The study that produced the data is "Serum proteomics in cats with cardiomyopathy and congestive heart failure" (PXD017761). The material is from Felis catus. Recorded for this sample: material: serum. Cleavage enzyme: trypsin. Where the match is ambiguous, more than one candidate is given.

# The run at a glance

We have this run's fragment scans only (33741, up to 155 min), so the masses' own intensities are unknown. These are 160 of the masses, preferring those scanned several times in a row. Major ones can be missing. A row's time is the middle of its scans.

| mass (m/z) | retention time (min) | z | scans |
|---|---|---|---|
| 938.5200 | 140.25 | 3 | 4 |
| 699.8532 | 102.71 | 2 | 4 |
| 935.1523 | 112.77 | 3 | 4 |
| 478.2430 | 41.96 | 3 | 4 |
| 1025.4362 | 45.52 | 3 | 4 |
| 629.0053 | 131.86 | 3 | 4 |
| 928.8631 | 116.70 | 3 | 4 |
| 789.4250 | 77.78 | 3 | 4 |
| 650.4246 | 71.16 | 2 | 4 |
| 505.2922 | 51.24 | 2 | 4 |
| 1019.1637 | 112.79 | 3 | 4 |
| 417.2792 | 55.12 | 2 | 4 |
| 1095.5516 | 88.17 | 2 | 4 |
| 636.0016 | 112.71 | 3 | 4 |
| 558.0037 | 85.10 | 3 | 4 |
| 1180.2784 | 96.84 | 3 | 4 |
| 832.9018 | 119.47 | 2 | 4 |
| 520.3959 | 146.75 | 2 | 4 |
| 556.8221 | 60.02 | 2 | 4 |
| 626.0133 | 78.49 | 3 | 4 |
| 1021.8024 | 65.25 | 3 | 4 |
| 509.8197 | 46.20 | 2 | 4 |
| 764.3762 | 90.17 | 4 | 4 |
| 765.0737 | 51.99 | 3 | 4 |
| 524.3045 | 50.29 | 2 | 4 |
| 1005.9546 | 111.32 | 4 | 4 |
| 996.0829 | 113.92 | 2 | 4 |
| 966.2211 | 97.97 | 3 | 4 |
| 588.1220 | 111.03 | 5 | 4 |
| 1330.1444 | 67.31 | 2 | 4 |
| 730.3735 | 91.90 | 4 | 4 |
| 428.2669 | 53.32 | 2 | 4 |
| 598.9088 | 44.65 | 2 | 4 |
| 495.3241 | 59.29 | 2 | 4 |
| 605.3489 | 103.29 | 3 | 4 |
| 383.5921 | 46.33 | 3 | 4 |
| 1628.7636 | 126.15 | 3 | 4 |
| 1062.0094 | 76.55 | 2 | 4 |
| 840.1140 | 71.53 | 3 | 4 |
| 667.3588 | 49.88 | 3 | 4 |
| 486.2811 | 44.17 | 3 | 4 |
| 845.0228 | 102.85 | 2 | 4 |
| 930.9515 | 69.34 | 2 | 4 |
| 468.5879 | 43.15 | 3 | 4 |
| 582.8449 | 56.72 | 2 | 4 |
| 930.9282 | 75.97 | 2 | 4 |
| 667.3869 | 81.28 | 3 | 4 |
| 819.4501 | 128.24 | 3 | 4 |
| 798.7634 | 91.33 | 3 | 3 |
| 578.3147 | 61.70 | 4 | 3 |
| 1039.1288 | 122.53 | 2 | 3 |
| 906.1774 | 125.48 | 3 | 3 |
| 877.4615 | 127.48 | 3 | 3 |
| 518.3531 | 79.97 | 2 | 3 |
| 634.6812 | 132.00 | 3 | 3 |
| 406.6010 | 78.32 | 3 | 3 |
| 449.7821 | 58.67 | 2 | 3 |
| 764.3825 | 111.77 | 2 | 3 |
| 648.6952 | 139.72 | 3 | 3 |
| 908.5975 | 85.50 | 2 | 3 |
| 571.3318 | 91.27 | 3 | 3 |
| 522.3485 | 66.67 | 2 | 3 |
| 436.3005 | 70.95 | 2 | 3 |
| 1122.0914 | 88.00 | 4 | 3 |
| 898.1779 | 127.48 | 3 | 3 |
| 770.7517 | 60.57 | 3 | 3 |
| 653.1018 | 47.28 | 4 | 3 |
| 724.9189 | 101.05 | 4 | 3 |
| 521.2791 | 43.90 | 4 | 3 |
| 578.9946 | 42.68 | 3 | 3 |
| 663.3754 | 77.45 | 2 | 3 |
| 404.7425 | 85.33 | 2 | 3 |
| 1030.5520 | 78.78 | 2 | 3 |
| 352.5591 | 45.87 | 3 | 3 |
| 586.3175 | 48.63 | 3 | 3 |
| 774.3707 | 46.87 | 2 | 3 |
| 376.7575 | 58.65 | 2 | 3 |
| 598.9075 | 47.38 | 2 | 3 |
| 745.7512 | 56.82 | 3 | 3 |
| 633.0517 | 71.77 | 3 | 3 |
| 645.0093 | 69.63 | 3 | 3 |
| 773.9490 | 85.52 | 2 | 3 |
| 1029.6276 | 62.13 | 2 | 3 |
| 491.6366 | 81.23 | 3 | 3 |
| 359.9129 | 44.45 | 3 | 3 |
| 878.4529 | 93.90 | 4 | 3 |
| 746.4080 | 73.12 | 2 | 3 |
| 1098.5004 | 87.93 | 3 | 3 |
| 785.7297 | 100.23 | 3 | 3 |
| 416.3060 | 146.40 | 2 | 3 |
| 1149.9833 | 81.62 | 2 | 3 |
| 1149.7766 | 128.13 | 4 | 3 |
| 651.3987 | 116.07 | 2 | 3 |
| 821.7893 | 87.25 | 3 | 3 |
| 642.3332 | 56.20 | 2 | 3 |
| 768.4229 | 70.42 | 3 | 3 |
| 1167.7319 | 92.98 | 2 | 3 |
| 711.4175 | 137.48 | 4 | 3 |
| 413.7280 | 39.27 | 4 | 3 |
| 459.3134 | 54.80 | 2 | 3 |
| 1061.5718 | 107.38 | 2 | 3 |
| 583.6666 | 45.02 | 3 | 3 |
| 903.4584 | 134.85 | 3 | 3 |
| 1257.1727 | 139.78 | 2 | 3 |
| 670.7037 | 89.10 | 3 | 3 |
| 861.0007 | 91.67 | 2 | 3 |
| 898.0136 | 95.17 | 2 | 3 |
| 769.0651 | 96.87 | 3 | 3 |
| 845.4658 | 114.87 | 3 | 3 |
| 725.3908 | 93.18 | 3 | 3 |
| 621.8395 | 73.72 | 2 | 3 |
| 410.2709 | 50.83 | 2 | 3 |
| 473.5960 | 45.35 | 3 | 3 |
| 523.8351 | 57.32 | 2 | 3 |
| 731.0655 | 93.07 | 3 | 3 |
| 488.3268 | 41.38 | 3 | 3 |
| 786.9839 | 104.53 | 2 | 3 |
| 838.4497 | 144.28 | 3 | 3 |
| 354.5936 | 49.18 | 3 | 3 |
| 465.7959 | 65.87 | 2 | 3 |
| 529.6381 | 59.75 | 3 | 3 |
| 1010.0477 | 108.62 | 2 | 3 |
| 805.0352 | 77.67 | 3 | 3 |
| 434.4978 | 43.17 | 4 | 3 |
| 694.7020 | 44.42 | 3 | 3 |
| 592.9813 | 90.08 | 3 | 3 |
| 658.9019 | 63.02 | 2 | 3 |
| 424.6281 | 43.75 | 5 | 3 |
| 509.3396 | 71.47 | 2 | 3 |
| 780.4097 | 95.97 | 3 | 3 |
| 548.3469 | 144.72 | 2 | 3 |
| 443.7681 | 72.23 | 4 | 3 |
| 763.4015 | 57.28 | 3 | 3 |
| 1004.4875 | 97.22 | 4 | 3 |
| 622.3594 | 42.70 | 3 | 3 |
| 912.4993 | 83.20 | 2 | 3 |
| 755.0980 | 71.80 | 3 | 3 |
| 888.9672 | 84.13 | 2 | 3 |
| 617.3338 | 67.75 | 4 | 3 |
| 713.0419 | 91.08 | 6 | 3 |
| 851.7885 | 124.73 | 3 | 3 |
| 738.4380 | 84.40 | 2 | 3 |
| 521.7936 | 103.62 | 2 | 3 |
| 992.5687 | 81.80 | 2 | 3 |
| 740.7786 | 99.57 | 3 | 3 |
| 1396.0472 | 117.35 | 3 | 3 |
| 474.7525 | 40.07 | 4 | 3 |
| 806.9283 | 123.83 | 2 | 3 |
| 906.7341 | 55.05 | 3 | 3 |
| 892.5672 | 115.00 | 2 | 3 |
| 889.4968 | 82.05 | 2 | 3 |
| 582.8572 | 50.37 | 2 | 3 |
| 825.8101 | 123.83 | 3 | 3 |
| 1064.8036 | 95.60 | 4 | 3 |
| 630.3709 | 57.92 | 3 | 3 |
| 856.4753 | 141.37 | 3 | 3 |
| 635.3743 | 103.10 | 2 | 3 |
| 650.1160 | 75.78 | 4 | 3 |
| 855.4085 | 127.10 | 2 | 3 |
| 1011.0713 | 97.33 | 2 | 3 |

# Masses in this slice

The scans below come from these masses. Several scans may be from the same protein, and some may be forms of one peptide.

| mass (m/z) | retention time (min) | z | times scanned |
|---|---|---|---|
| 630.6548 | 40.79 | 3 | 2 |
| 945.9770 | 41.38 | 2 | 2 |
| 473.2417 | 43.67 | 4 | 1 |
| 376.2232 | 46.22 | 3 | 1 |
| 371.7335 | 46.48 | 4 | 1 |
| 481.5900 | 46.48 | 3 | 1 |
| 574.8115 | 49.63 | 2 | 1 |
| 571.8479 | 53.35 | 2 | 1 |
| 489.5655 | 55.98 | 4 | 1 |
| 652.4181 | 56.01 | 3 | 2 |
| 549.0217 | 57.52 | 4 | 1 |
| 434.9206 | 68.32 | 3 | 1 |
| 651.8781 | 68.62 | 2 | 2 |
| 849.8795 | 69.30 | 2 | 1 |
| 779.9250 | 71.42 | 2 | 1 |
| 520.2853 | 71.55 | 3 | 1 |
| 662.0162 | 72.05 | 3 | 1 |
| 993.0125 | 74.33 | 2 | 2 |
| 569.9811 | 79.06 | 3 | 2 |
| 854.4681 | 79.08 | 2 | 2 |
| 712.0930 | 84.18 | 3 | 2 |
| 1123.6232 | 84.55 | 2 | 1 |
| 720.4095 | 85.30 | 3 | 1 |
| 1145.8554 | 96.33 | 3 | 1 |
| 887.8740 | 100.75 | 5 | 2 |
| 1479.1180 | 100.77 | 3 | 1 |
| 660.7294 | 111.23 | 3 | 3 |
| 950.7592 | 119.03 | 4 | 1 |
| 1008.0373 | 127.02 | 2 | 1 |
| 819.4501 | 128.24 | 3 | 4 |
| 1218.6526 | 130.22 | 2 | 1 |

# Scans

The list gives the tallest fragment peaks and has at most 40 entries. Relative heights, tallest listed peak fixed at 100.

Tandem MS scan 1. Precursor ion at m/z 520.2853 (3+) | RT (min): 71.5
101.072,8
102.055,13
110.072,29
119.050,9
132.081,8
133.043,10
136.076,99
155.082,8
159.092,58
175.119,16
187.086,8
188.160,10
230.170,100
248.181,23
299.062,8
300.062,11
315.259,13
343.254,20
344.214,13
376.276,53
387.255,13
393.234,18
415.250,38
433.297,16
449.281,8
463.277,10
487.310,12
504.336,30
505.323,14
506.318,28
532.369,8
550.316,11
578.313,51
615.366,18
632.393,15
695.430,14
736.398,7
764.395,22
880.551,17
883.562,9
Leading candidate: [+229.1629]-NAYWYQQK[+229.1629] (prob. 0.99)
From: Ig lambda variable (A0A291NHA8)
Ions assigned:
230.170  intact tag
136.076  Y immonium
159.092  W immonium
376.276  y1
578.313  b3
415.250  b2
504.336  y2
764.395  b4
615.366  y3-NH3
632.393  y3
387.255  a2
344.214  b1
487.310  y2-NH3
550.316  a3
101.072  Q immonium
736.398  a4

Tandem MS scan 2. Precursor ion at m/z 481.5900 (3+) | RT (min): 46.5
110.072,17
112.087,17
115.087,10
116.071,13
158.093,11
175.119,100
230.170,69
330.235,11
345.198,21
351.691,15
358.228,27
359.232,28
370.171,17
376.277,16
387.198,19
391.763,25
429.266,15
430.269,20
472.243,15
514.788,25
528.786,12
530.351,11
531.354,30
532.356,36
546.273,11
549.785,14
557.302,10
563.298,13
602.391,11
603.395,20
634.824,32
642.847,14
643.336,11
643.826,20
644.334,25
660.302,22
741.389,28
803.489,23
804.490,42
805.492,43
Leading candidate: [+229.1629]-DSNRPSGIPDR (prob. 0.99)
From: a variant or close relative of Ig lambda variable (A0A291NHA8)
Ions assigned:
175.119  y1
230.170  intact tag
634.824  b10^2
741.389  y7
644.334  y6
345.198  b1
387.198  y3
112.087  R-NH3 immonium
370.171  y3-NH3
351.691  b4^2
472.243  b7^2
549.785  y10^2
528.786  b8^2
546.273  b3
158.093  y1-NH3
557.302  y5

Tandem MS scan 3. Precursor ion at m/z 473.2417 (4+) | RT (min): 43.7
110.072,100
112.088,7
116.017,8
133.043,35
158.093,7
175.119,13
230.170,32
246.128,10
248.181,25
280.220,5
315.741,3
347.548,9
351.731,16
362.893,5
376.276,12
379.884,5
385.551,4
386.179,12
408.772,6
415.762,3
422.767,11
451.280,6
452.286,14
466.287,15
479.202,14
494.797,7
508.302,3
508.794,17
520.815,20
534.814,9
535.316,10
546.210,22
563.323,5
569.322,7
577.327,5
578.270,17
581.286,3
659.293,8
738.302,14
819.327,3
Leading candidate: [+229.1629]-K[+229.1629]NEANHC[+57.0215]VC[+57.0215]GSR (prob. 0.99)
From: Pregnancy zone protein-like (PZP, A0ABI7YCX2)
Ions assigned:
110.072  H immonium
133.043  C(cam) immonium
230.170  intact tag
578.270  y5
479.202  y4
738.302  y6
175.119  y1
158.093  y1-NH3
112.088  R-NH3 immonium
451.280  b4^2
508.302  b5^2
415.762  b3^2

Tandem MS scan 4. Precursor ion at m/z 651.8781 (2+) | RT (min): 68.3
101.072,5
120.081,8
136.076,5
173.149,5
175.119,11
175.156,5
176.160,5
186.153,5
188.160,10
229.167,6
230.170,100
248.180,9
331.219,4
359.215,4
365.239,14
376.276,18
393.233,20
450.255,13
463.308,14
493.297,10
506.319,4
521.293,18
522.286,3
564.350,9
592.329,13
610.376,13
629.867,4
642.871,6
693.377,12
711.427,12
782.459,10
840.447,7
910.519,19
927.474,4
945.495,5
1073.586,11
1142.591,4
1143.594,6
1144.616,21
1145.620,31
Leading candidate: [+229.1629]-YGAATFSK[+229.1629] (prob. 0.99)
From: Pregnancy zone protein-like (PZP, A0ABI7YCX2)
Ions assigned:
230.170  intact tag
393.233  b1
910.519  y7
376.276  y1
521.293  b3
463.308  y2
365.239  a1
610.376  y3
592.329  b4
450.255  b2
693.377  b5
711.427  y4
782.459  y5
493.297  a3
120.081  F immonium
840.447  b6
642.871  precursor-H2O^2
136.076  Y immonium
927.474  b7

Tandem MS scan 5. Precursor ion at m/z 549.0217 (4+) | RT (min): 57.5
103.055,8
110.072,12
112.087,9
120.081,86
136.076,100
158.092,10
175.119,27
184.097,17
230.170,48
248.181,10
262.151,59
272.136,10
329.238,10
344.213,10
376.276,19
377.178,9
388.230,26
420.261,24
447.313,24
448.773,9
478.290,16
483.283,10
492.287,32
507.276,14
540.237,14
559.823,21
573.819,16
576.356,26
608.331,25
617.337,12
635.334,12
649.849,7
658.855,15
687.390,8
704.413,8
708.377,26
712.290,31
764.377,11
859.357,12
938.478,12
Leading candidate: [+229.1629]-HK[+229.1629]DGSYSTFGDYDSR (prob. 0.99)
From: Pregnancy zone protein-like (PZP, A0ABI7YCX2)
Ions assigned:
136.076  Y immonium
120.081  F immonium
262.151  y2
230.170  intact tag
492.287  b5^2
712.290  y6
175.119  y1
608.331  b7-H2O^2
420.261  b3^2
573.819  b6^2
658.855  b8-H2O^2
540.237  y4
110.072  H immonium
859.357  y7
617.337  b7^2
158.092  y1-NH3
483.283  b5-H2O^2
377.178  y3
448.773  b4^2
112.087  R-NH3 immonium

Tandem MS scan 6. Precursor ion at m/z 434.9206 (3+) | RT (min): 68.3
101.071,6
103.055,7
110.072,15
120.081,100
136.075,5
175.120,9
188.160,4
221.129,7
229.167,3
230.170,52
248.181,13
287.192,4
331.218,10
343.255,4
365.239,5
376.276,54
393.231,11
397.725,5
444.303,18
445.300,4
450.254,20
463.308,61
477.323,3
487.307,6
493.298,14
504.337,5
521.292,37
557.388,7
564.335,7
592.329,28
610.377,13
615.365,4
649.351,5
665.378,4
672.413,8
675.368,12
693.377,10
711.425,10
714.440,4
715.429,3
The same neutral mass as scan 4, at another charge and at about the same time. Shared peaks include that scan's b2, b3, b4, b5, y1, y2, y3 and y4.
Leading candidate: [+229.1629]-YGAATFSK[+229.1629] (prob. 0.99)
From: Pregnancy zone protein-like (PZP, A0ABI7YCX2)
Ions assigned:
120.081  F immonium
463.308  y2
376.276  y1
230.170  intact tag
521.292  b3
592.329  b4
450.254  b2
493.298  a3
610.377  y3
675.368  b5-H2O
393.231  b1
693.377  b5
711.425  y4
564.335  a4
365.239  a1
136.075  Y immonium
445.300  y2-H2O
665.378  a5

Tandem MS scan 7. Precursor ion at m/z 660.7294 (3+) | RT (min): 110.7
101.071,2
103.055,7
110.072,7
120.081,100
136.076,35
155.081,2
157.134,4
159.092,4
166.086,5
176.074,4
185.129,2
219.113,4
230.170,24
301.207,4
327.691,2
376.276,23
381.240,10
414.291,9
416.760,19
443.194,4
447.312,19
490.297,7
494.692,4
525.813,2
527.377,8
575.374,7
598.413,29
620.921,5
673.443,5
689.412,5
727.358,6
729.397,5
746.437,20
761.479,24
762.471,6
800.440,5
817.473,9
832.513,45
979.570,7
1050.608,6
Leading candidate: [+229.1629]-ALLAYAFALAGNQAK[+229.1629] (prob. 0.99)
From: Pregnancy zone protein-like (PZP, A0ABI7YCX2)
Ions assigned:
120.081  F immonium
832.513  b6
136.076  Y immonium
598.413  b4
761.479  b5
230.170  intact tag
376.276  y1
746.437  y5
447.312  y2
817.473  y6
414.291  b2
527.377  b3
979.570  b7
575.374  y3
1050.608  b8
689.412  y4
800.440  y6-NH3
301.207  b1
219.113  AF internal
157.134  LA-CO internal
101.071  Q immonium
185.129  LA internal

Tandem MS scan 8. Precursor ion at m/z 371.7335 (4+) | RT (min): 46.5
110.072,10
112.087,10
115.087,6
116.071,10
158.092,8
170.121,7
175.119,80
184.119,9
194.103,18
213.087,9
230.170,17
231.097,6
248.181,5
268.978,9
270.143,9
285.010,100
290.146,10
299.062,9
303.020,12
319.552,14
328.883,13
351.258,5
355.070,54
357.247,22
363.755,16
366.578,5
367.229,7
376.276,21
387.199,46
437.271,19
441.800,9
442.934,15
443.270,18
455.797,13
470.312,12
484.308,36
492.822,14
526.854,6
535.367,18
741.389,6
Leading candidate: [+229.1629]-K[+229.1629]RPSGIPDR (prob. 0.98)
From: Ig lambda variable (A0A291NHA8)
Ions assigned:
175.119  y1
387.199  y3
484.308  b5-NH3^2
437.271  b8^3
194.103  y3^2
230.170  intact tag
363.755  b2-NH3^2
492.822  b5^2
328.883  b5^3
455.797  b4-NH3^2
112.087  R-NH3 immonium
290.146  y2
213.087  PD internal
158.092  y1-NH3
367.229  precursor-H2O^4
741.389  y7
366.578  b6^3

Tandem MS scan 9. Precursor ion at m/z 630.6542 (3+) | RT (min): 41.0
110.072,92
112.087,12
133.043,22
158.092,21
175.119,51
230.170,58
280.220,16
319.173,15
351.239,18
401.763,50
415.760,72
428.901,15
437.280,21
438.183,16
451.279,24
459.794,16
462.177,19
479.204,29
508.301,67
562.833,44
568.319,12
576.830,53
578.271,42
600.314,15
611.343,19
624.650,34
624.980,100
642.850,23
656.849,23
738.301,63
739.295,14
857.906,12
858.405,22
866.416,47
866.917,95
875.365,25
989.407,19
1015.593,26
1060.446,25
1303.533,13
Same neutral mass as scan 3, in a different charge state, but 3 min earlier. Shared peaks include that scan's b3^2, b4^2, b5^2, y1, y4, y5 and y6.
Leading candidate: [+229.1629]-K[+229.1629]NEANHC[+57.0215]VC[+57.0215]GSR (prob. 0.99)
From: Pregnancy zone protein-like (PZP, A0ABI7YCX2)
Ions assigned:
624.980  precursor-NH3^3
110.072  H immonium
415.760  b3^2
508.301  b5^2
738.301  y6
230.170  intact tag
576.830  b6^2
175.119  y1
578.271  y5
624.650  precursor-H2O^3
479.204  y4
1015.593  b5
1060.446  y9
875.365  y7
451.279  b4^2
656.849  b7^2
133.043  C(cam) immonium
158.092  y1-NH3
462.177  y4-NH3
989.407  y8
351.239  b2^2
438.183  y7^2
319.173  y3
1303.533  y11
568.319  b6-NH3^2
112.087  R-NH3 immonium

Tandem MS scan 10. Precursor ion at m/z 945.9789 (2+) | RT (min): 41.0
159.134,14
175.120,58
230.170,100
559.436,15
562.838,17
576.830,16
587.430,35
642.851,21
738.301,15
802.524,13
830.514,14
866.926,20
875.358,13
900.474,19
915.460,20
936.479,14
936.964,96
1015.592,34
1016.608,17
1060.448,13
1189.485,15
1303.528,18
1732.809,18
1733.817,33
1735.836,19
Leading candidate: [+229.1629]-K[+229.1629]NEANHC[+57.0215]VC[+57.0215]GSR with an M+1 precursor (prob. 0.99)
From: Pregnancy zone protein-like (PZP, A0ABI7YCX2)
Ions assigned:
230.170  intact tag
936.964  precursor-NH3^2
175.120  y1
587.430  b1
1015.592  b5
1303.528  y11
576.830  b6^2
559.436  a1
1189.485  y10
738.301  y6
936.479  precursor-H2O^2
830.514  b3
875.358  y7
802.524  a3
1060.448  y9

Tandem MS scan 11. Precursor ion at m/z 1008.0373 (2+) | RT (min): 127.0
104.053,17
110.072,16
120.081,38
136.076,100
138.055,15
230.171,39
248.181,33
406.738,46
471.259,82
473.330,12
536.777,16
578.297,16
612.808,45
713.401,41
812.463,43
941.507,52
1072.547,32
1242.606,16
Leading candidate: [+229.1629]-APSVEVEMTSYLLLAY (prob. 0.80)
From: Pregnancy zone protein-like (PZP, A0ABI7YCX2), if the peptide is right
Ions assigned:
136.076  Y immonium
941.507  b7
812.463  b6
713.401  b5
230.171  intact tag
1072.547  b8
104.053  M immonium
1242.606  b10-H2O

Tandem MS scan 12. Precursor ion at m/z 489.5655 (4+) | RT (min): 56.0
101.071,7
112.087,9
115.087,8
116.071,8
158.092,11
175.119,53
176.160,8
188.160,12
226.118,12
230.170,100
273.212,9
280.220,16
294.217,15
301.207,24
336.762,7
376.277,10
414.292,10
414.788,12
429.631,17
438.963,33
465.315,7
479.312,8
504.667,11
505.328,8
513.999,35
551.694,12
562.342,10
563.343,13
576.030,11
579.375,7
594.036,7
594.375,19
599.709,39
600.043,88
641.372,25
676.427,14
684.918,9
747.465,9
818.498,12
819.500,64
Leading candidate: [+229.1629]-K[+229.1629]LQEK[+229.1629]PQIQR (prob. 0.99)
From: Pregnancy zone protein-like (PZP, A0ABI7YCX2)
Ions assigned:
230.170  intact tag
175.119  y1
513.999  b7^3
438.963  b5^3
641.372  y5
594.375  b9^3
294.217  b1^2
551.694  b8^3
414.788  b3^2
158.092  y1-NH3
684.918  y9^2
112.087  R-NH3 immonium
479.312  b4^2
101.071  Q immonium

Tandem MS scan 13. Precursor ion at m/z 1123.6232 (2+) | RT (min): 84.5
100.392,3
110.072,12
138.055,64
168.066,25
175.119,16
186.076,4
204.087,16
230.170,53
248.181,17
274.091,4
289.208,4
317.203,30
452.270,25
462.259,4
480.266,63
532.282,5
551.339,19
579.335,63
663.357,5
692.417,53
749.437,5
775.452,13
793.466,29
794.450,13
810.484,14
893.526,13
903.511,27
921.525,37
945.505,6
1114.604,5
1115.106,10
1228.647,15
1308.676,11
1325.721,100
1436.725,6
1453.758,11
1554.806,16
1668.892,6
Leading candidate: [+229.1629]-SYVLTQPPSVSVNLGQTAR (prob. 0.99)
From: Ig lambda variable (A0A291NHA8)
Ions assigned:
1325.721  y13
480.266  b2
579.335  b3
230.170  intact tag
692.417  b4
921.525  b6
317.203  b1
793.466  b5
903.511  b6-H2O
452.270  a2
551.339  a3
175.119  y1
1554.806  y15
1228.647  y12
893.526  a6
775.452  b5-H2O
1453.758  y14
1308.676  y13-NH3
1115.106  precursor-NH3^2
945.505  y9
1436.725  y14-NH3
532.282  y5
663.357  y13^2
1114.604  precursor-H2O^2
289.208  a1
462.259  b2-H2O

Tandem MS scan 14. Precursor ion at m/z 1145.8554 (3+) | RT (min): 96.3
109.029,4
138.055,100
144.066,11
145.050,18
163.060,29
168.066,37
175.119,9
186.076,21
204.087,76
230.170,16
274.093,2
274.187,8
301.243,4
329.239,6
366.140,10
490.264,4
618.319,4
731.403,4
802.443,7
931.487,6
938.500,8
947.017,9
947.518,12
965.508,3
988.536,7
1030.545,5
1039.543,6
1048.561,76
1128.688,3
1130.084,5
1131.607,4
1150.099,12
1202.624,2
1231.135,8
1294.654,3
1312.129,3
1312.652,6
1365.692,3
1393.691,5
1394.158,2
Leading candidate: [+229.1629]-VN[+1540.5285]FTATVEALQSEVR with an M+2 precursor (prob. 0.90)
From: Pregnancy zone protein-like (PZP, A0ABI7YCX2)
Ions assigned:
138.055  ox HexNAc fragment
204.087  ox HexNAc
1048.561  Y1^2
168.066  ox HexNAc-2H2O
186.076  ox HexNAc-H2O
230.170  intact tag
947.518  Y0^2 13C
1150.099  Y2^2
144.066  ox HexNAc fragment
366.140  ox HexHexNAc
175.119  y1
947.017  Y0^2
274.187  y2
1231.135  Y3^2
802.443  y7
931.487  y8
329.239  b1
1030.545  y9
490.264  y4
731.403  y6
301.243  a1
618.319  y5
1131.607  y10
1202.624  y11

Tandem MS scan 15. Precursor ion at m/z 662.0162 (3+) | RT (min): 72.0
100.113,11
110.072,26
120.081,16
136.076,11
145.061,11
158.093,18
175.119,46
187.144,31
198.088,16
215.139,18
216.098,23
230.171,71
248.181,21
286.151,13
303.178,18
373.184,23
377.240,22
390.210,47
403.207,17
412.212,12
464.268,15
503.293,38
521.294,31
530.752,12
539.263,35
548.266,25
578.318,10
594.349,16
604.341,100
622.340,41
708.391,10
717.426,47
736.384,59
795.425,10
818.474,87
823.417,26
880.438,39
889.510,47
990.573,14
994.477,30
Leading candidate: [+229.1629]-FSGTNSGNTATLTISGAR (prob. 0.99)
From: Ig lambda variable (A0A291NHA8)
Ions assigned:
604.341  y6
818.474  y8
230.171  intact tag
736.384  b5
717.426  y7
390.210  y4
889.510  y9
175.119  y1
622.340  b4
880.438  b7
503.293  y5
521.294  b3
187.144  TL-CO internal
994.477  b8
823.417  b6
216.098  TN internal
373.184  y4-NH3
377.240  b1
303.178  y3
158.093  y1-NH3
215.139  TL internal
120.081  F immonium
594.349  a4
198.088  TN-H2O internal
464.268  b2
286.151  y3-NH3
145.061  SG internal
708.391  a5
795.425  a6

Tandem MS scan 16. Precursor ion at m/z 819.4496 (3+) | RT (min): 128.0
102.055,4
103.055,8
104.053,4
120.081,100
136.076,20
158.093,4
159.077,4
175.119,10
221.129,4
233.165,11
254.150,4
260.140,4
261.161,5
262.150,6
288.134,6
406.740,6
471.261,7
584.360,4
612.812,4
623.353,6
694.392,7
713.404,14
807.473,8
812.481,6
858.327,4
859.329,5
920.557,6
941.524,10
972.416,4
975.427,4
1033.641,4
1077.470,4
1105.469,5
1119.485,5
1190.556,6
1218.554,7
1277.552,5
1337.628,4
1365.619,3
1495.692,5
Leading candidate: [+229.1629]-APSVEVEMTSYLLLAYLTAR (prob. 0.99)
From: Pregnancy zone protein-like (PZP, A0ABI7YCX2)
Ions assigned:
136.076  Y immonium
713.404  b5
175.119  y1
941.524  b7
807.473  y7
694.392  y6
623.353  y5
920.557  y8
104.053  M immonium
584.360  b4
1033.641  y9
102.055  E immonium
158.093  y1-NH3

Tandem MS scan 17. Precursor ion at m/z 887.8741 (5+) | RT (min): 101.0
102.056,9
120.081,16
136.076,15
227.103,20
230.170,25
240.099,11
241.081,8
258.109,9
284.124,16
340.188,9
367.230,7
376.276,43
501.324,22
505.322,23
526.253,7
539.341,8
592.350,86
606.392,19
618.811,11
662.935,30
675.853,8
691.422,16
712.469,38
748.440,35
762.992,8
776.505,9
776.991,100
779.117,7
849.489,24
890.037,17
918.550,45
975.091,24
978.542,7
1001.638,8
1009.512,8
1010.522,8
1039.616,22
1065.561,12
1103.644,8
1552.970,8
Leading candidate: [+229.1629]-DTVVK[+229.1629]PLLVEPEGIEQEETFNTVLC[+57.0215]ASETGVSEK[+229.1629] (prob. 0.99)
From: Pregnancy zone protein-like (PZP, A0ABI7YCX2)
Ions assigned:
776.991  b10^2
592.350  y3
918.550  b13^2
376.276  y1
712.469  b9^2
748.440  y5
662.935  b8^2
230.170  intact tag
975.091  b14^2
849.489  y6
505.322  y2
501.324  b5^2
1039.616  b15^2
227.103  EP internal
606.392  b7^2
890.037  b12^2
120.081  F immonium
691.422  y4
284.124  PEG internal
1065.561  y8
240.099  EQ-H2O internal
258.109  EQ internal
102.056  E immonium
1103.644  b16^2
1552.970  b10
1001.638  b5
978.542  y7
526.253  PEGIE internal

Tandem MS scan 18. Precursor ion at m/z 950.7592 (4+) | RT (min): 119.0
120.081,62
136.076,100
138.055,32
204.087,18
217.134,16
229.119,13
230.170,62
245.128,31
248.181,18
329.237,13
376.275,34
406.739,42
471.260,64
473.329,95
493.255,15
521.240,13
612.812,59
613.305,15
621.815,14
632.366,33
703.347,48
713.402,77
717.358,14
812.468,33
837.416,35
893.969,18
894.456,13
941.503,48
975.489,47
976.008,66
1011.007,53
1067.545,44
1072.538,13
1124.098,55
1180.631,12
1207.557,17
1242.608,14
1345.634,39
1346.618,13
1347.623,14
Leading candidate: [+229.1629]-APSVEVEM[+15.9949]TSYLLLAYLTARPTPSSEDLSVASR with an M+1 precursor (prob. 0.90)
From: Pregnancy zone protein-like (PZP, A0ABI7YCX2)
Ions assigned:
136.076  Y immonium
713.402  b5
1124.098  y21^2
1011.007  y19^2
941.503  b7
975.489  y18^2
1067.545  y20^2
1345.634  y13
837.416  y16^2
632.366  y6
812.468  b6
245.128  y2-NH3
893.969  y17^2
1072.538  y29^3
1180.631  y22^2

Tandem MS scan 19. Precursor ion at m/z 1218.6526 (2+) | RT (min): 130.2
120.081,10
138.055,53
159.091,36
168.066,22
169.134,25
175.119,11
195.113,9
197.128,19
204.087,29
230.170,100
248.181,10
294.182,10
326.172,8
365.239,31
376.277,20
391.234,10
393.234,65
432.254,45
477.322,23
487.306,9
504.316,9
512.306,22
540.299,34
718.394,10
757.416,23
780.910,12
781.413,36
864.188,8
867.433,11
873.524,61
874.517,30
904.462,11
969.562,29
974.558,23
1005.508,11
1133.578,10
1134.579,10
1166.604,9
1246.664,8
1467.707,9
Leading candidate: [+229.1629]-YFPETWIWDLVPLDLSGR (prob. 0.90)
From: Pregnancy zone protein-like (PZP, A0ABI7YCX2)
Ions assigned:
230.170  intact tag
393.234  b1
432.254  y4
159.091  W immonium
540.299  b2
365.239  a1
969.562  y9
757.416  y7
512.306  a2
867.433  b5
175.119  y1
120.081  F immonium
1467.707  b9
1166.604  b7
326.172  PLD internal

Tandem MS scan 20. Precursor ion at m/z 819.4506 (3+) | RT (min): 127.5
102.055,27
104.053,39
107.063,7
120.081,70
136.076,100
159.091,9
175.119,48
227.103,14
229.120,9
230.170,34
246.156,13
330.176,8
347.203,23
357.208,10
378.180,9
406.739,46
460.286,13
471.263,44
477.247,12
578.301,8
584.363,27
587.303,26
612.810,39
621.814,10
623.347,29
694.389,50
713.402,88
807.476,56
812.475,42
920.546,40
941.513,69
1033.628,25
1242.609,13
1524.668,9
The same precursor as scan 16. The peaks in common include that scan's b5, b7, y1, y5, y6, y7, y8 and y9.
Leading candidate: [+229.1629]-APSVEVEMTSYLLLAYLTAR (prob. 0.99)
From: Pregnancy zone protein-like (PZP, A0ABI7YCX2)
Ions assigned:
136.076  Y immonium
713.402  b5
941.513  b7
807.476  y7
694.389  y6
175.119  y1
812.475  b6
920.546  y8
104.053  M immonium
230.170  intact tag
623.347  y5
102.055  E immonium
584.363  b4
1033.628  y9
347.203  y3
460.286  y4
1242.609  b10-H2O
246.156  y2
229.120  VE internal
330.176  y3-NH3

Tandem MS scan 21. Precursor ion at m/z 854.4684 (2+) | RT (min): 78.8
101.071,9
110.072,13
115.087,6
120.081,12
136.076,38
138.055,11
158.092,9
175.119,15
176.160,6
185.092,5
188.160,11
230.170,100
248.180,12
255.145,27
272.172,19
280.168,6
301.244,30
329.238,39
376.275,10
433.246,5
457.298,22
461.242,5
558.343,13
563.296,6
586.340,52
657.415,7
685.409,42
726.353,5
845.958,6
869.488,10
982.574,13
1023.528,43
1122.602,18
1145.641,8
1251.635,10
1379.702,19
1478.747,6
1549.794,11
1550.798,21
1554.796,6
Leading candidate: [+229.1629]-VQEVPSLYYQPR (prob. 0.99)
From: Pregnancy zone protein-like (PZP, A0ABI7YCX2)
Ions assigned:
230.170  intact tag
586.340  b3
1023.528  y8
685.409  b4
329.238  b1
136.076  Y immonium
301.244  a1
255.145  y2-NH3
457.298  b2
1379.702  y11
272.172  y2
1122.602  y9
175.119  y1
558.343  a3
982.574  b7
869.488  b6
1251.635  y10
101.071  Q immonium
158.092  y1-NH3
1145.641  b8
657.415  a4
563.296  y4
845.958  precursor-NH3^2
185.092  PS internal
726.353  y5
461.242  PSLY internal

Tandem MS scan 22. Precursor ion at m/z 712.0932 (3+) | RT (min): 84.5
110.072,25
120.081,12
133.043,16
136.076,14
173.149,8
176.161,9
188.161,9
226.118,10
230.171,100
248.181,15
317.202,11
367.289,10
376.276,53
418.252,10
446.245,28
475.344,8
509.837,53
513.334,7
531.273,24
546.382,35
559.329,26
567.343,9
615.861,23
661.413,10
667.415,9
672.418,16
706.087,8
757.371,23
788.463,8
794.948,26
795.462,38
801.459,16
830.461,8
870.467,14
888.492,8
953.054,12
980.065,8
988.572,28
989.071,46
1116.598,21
Leading candidate: [+229.1629]-SELLESLDK[+229.1629]DAVK[+229.1629] (prob. 0.99)
From: Pregnancy zone protein-like (PZP, A0ABI7YCX2)
Ions assigned:
230.171  intact tag
509.837  y5^2
376.276  y1
546.382  y3
446.245  b2
794.948  b10^2
559.329  b3
1116.598  b8
801.459  b5
672.418  b4
870.467  b6-H2O
317.202  b1
418.252  a2
661.413  y4
567.343  y6^2
667.415  y8^2
475.344  y2
788.463  y10^2
706.087  precursor-H2O^3
888.492  b6
830.461  b11^2

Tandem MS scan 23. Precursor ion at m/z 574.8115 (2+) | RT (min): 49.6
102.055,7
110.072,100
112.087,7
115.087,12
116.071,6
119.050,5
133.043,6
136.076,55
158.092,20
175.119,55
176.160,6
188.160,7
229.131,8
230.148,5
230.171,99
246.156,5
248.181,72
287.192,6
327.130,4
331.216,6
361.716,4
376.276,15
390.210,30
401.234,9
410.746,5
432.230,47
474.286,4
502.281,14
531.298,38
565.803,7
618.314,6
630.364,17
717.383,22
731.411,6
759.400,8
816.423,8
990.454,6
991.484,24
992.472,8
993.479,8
Leading candidate: [+229.1629]-SDVVEGSAR (prob. 0.99)
From: Pregnancy zone protein-like (PZP, A0ABI7YCX2)
Ions assigned:
230.171  intact tag
175.119  y1
432.230  b2
531.298  b3
390.210  y4
717.383  y7
158.092  y1-NH3
630.364  b4
816.423  b6
229.131  y2-NH3
759.400  b5
565.803  precursor-H2O^2
102.055  E immonium
112.087  R-NH3 immonium
731.411  a5
618.314  y6
246.156  y2

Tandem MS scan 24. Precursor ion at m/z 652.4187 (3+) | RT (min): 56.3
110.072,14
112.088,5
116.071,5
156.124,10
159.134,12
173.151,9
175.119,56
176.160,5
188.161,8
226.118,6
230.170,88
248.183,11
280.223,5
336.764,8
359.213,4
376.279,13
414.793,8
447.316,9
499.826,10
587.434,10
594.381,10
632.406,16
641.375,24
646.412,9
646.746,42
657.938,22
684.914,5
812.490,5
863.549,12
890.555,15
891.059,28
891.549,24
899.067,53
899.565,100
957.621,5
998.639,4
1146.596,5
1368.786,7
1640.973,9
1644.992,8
The same neutral mass as scan 12, at another charge and at about the same time. The peaks in common include scan 12's b3^2, y1, y5 and y9^2.
Leading candidate: [+229.1629]-K[+229.1629]LQEK[+229.1629]PQIQR (prob. 0.99)
From: Pregnancy zone protein-like (PZP, A0ABI7YCX2)
Ions assigned:
230.170  intact tag
175.119  y1
646.746  precursor-NH3^3
891.059  b9^2
641.375  y5
657.938  b5^2
587.434  b1
499.826  y6^2
646.412  precursor-H2O^3
414.793  b3^2
112.088  R-NH3 immonium
684.914  y9^2
957.621  b4
998.639  y6

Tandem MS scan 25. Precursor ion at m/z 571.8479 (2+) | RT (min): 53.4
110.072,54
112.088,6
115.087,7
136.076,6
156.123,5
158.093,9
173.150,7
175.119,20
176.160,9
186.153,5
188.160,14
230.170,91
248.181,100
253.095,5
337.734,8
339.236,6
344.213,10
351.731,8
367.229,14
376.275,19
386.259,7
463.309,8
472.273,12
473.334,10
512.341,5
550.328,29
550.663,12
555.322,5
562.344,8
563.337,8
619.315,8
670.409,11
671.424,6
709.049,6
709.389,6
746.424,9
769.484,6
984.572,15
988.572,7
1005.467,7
Leading candidate: [+229.1629]-NQVVVAAGR (prob. 0.90)
From: Phosphatidylinositol-glycan-specific phospholipase D (GPLD1, A0ABI7ZE68)
Ions assigned:
230.170  intact tag
175.119  y1
472.273  b2
670.409  b4
344.213  b1
158.093  y1-NH3
563.337  precursor-NH3^2
112.088  R-NH3 immonium
769.484  b5
671.424  y7
555.322  y6-NH3

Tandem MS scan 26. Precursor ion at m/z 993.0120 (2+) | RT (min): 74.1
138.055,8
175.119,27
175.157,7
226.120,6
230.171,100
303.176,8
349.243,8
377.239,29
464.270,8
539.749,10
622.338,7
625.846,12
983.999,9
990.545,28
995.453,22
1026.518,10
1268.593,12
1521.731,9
Against scan 15, this peptide measures about 0.98 Da heavier. The peaks in common include scan 15's b1, b2, b4, y1 and y3. Moved by the same mass: scan 15's b8 to 995.453.
Leading candidate: [+229.1629]-FSGTNSGN[+0.9840]TATLTISGAR (prob. 0.85)
From: Ig lambda variable (A0A291NHA8)
Ions assigned:
230.171  intact tag
377.239  b1
990.545  y10
175.119  y1
995.453  b8
1268.593  b11
983.999  precursor-H2O^2
1521.731  y16
464.270  b2
349.243  a1
303.176  y3
622.338  b4

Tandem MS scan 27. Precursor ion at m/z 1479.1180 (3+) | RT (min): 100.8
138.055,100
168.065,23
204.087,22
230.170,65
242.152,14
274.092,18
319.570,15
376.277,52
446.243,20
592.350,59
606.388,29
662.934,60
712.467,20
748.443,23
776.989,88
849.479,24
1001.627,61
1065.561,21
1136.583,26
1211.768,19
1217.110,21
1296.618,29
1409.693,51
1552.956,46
The same neutral mass as scan 17, at another charge and at about the same time. Recurring here: scan 17's b9^2, b10, b10^2, y1, y3, y5, y6 and y8.
Leading candidate: [+229.1629]-DTVVK[+229.1629]PLLVEPEGIEQEETFNTVLC[+57.0215]ASETGVSEK[+229.1629] (prob. 0.90)
From: Pregnancy zone protein-like (PZP, A0ABI7YCX2)
Ions assigned:
776.989  b10^2
230.170  intact tag
1001.627  b5
662.934  b8^2
592.350  y3
376.277  y1
1409.693  y11
1552.956  b10
606.388  b7^2
1296.618  y10
1136.583  y9
849.479  y6
748.443  y5
1065.561  y8
712.467  b9^2
446.243  b2
1211.768  b7

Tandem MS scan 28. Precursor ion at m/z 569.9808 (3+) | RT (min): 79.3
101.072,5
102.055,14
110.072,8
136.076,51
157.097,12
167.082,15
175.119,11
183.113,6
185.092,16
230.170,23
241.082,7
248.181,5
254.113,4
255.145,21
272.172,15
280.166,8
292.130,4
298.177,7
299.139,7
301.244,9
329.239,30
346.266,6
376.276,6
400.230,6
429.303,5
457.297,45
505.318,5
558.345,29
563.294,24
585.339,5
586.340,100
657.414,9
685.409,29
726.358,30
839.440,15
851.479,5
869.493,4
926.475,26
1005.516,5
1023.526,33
The same neutral mass as scan 21, at another charge. Recurring here: scan 21's b3, b4, b6, y1, y2, y4, y5 and y8.
Leading candidate: [+229.1629]-VQEVPSLYYQPR (prob. 0.99)
From: Pregnancy zone protein-like (PZP, A0ABI7YCX2)
Ions assigned:
586.340  b3
136.076  Y immonium
457.297  b2
1023.526  y8
329.239  b1
726.358  y5
558.345  a3
685.409  b4
926.475  y7
563.294  y4
230.170  intact tag
255.145  y2-NH3
185.092  PS internal
167.082  PS-H2O internal
272.172  y2
839.440  y6
102.055  E immonium
157.097  PS-CO internal
175.119  y1
301.244  a1
657.414  a4
280.166  PSL-H2O internal
298.177  PSL internal
400.230  y3
851.479  b6-H2O
1005.516  y8-H2O
101.072  Q immonium
429.303  a2
869.493  b6
292.130  YQ internal

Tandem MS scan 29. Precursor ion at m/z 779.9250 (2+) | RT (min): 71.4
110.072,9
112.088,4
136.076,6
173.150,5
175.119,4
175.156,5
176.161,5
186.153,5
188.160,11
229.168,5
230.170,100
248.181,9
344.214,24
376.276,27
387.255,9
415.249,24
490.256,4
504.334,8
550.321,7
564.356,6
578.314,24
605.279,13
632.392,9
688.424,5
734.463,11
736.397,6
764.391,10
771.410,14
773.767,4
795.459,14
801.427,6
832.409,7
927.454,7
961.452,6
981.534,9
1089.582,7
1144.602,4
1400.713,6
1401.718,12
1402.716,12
Same neutral mass as scan 1, at another charge and at about the same time. Recurring here: scan 1's b1, b2, b3, b4, y1, y2 and y3.
Leading candidate: [+229.1629]-NAYWYQQK[+229.1629] (prob. 0.99)
From: Ig lambda variable (A0A291NHA8)
Ions assigned:
230.170  intact tag
376.276  y1
578.314  b3
344.214  b1
415.249  b2
795.459  y4
771.410  precursor-NH3^2
764.391  b4
981.534  y5
387.255  a2
632.392  y3
504.334  y2
927.454  b5
550.321  a3
736.397  a4
136.076  Y immonium
1144.602  y6

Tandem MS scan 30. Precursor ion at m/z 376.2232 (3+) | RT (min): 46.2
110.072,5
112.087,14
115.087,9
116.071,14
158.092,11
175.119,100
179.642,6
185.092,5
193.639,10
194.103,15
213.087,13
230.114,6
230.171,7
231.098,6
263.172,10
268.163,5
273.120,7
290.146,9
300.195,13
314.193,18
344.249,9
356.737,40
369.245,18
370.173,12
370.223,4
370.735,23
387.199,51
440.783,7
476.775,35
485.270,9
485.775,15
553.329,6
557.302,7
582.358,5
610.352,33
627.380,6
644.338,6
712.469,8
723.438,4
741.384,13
Against scan 2, this peptide measures about 316.10 Da lighter. Recurring here: that scan's y1, y3, y5, y6 and y7. Shifted by that mass, divided by the ion's charge: scan 2's b4^2 to 193.639 (b1^2 here), b7^2 to 314.193 (b4^2 here), b8^2 to 370.735 (b5^2 here), b10^2 to 476.775 (b7^2 here).
Leading candidate: [+229.1629]-RPSGIPDR (prob. 0.99)
From: Ig lambda variable (A0A291NHA8)
Ions assigned:
175.119  y1
387.199  y3
476.775  b7^2
610.352  b4-NH3
370.735  b5^2
314.193  b4^2
194.103  y3^2
112.087  R-NH3 immonium
741.384  y7
213.087  PD internal
370.173  y3-NH3
158.092  y1-NH3
193.639  b1^2
290.146  y2
273.120  y2-NH3
557.302  y5
230.171  intact tag
553.329  b3-NH3
644.338  y6
627.380  b4
185.092  PS internal
723.438  b5-NH3
370.223  precursor-H2O^3

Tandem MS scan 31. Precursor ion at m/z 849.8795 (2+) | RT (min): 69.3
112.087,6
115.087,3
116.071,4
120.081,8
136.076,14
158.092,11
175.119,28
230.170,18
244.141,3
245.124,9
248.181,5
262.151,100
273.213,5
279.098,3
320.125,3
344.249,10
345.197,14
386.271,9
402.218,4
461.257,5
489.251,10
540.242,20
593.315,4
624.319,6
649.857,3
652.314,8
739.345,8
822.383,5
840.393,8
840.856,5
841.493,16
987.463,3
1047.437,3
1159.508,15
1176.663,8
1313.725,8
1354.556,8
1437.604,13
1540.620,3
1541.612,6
Relative to scan 5, the neutral mass is about 494.31 Da lighter. Shared peaks include that scan's y1, y2 and y4.
Leading candidate: [+229.1629]-DGSYSTFGDYDSR (prob. 0.99)
From: Pregnancy zone protein-like (PZP, A0ABI7YCX2)
Ions assigned:
262.151  y2
175.119  y1
540.242  y4
230.170  intact tag
1159.508  b9
136.076  Y immonium
345.197  b1
1437.604  b11
158.092  y1-NH3
489.251  b3
245.124  y2-NH3
120.081  F immonium
1354.556  y12
739.345  b5
840.393  b6
652.314  b4
624.319  a4
112.087  R-NH3 immonium
461.257  a3
822.383  b6-H2O
402.218  b2
987.463  b7
320.125  FGD internal
1047.437  y9
244.141  y2-H2O
279.098  DY internal

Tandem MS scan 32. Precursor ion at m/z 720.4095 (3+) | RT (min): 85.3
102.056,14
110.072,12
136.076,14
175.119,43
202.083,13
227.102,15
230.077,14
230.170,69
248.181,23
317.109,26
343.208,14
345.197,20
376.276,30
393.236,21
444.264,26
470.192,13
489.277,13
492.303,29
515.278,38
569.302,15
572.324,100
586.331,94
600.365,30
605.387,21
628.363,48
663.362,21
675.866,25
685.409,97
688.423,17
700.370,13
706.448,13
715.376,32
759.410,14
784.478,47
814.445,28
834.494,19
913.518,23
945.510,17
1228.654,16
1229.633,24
Against scan 13, this peptide measures about 87.03 Da lighter. Recurring here: scan 13's y1, y9, y12 and y13^2. Shifted by that mass: scan 13's b2 to 393.236 (b1 here), b3 to 492.303 (b2 here), b4 to 605.387 (b3 here), b6 to 834.494 (b5 here).
Leading candidate: [+229.1629]-YVLTQPPSVSVNLGQTAR (prob. 0.99)
From: Ig lambda variable (A0A291NHA8)
Ions assigned:
230.170  intact tag
175.119  y1
492.303  b2
393.236  b1
663.362  y13^2
605.387  b3
834.494  b5
945.510  y9
688.423  b4-H2O
1228.654  y12
759.410  y7
136.076  Y immonium

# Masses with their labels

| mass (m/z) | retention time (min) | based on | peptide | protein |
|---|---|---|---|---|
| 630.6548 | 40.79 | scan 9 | [+229.1629]-K[+229.1629]NEANHC[+57.0215]VC[+57.0215]GSR | PZP |
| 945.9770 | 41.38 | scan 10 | [+229.1629]-K[+229.1629]NEANHC[+57.0215]VC[+57.0215]GSR with an M+1 precursor | PZP |
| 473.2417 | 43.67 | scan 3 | [+229.1629]-K[+229.1629]NEANHC[+57.0215]VC[+57.0215]GSR | PZP |
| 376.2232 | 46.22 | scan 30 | [+229.1629]-RPSGIPDR | Ig lambda variable (A0A291NHA8) |
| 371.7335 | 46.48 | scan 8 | [+229.1629]-K[+229.1629]RPSGIPDR | Ig lambda variable (A0A291NHA8) |
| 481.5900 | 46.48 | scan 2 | [+229.1629]-DSNRPSGIPDR | a variant or close relative of Ig lambda variable (A0A291NHA8) |
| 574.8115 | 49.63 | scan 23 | [+229.1629]-SDVVEGSAR | PZP |
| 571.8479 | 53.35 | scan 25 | [+229.1629]-NQVVVAAGR | GPLD1 |
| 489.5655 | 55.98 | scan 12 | [+229.1629]-K[+229.1629]LQEK[+229.1629]PQIQR | PZP |
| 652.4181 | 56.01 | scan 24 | [+229.1629]-K[+229.1629]LQEK[+229.1629]PQIQR | PZP |
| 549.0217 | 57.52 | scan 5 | [+229.1629]-HK[+229.1629]DGSYSTFGDYDSR | PZP |
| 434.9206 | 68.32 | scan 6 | [+229.1629]-YGAATFSK[+229.1629] | PZP |
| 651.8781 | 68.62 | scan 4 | [+229.1629]-YGAATFSK[+229.1629] | PZP |
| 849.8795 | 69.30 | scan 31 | [+229.1629]-DGSYSTFGDYDSR | PZP |
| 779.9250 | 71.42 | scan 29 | [+229.1629]-NAYWYQQK[+229.1629] | Ig lambda variable (A0A291NHA8) |
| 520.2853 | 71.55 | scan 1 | [+229.1629]-NAYWYQQK[+229.1629] | Ig lambda variable (A0A291NHA8) |
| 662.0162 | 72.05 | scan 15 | [+229.1629]-FSGTNSGNTATLTISGAR | Ig lambda variable (A0A291NHA8) |
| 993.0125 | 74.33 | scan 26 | [+229.1629]-FSGTNSGN[+0.9840]TATLTISGAR | Ig lambda variable (A0A291NHA8) |
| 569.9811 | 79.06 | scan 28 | [+229.1629]-VQEVPSLYYQPR | PZP |
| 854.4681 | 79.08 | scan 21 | [+229.1629]-VQEVPSLYYQPR | PZP |
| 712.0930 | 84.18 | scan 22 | [+229.1629]-SELLESLDK[+229.1629]DAVK[+229.1629] | PZP |
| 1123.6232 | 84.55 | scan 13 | [+229.1629]-SYVLTQPPSVSVNLGQTAR | Ig lambda variable (A0A291NHA8) |
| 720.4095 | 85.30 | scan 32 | [+229.1629]-YVLTQPPSVSVNLGQTAR | Ig lambda variable (A0A291NHA8) |
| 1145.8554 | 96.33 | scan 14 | [+229.1629]-VN[+1540.5285]FTATVEALQSEVR with an M+2 precursor | PZP |
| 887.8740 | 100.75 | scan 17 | [+229.1629]-DTVVK[+229.1629]PLLVEPEGIEQEETFNTVLC[+57.0215]ASETGVSEK[+229.1629] | PZP |
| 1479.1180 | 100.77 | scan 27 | [+229.1629]-DTVVK[+229.1629]PLLVEPEGIEQEETFNTVLC[+57.0215]ASETGVSEK[+229.1629] | PZP |
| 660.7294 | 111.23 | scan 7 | [+229.1629]-ALLAYAFALAGNQAK[+229.1629] | PZP |
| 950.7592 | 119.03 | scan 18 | [+229.1629]-APSVEVEM[+15.9949]TSYLLLAYLTARPTPSSEDLSVASR with an M+1 precursor | PZP |
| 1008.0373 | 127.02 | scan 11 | [+229.1629]-APSVEVEMTSYLLLAY (uncertain) | PZP, if the peptide is right |
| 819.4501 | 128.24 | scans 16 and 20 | [+229.1629]-APSVEVEMTSYLLLAYLTAR | PZP |
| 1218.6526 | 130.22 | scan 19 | [+229.1629]-YFPETWIWDLVPLDLSGR | PZP |

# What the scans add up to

- Scans 1, 2, 8, 13, 15, 26, 29, 30 and 32: 7 peptides of Ig lambda variable (A0A291NHA8) or of its close relatives.
- Scans 3, 4, 5, 6, 7, 9, 10, 12, 14, 16, 17, 18, 19, 20, 21, 22, 23, 24, 27, 28 and 31: 14 peptides of Pregnancy zone protein-like (PZP, A0ABI7YCX2). These scans cover residues 741-758, 848-859, 875-889, 904-937, 944-952, 1027-1041, 1156-1170, 1172-1184, 1197-1241, 1272-1279 and 1407-1416 of its 1485 residues. Scan 11 may belong here too.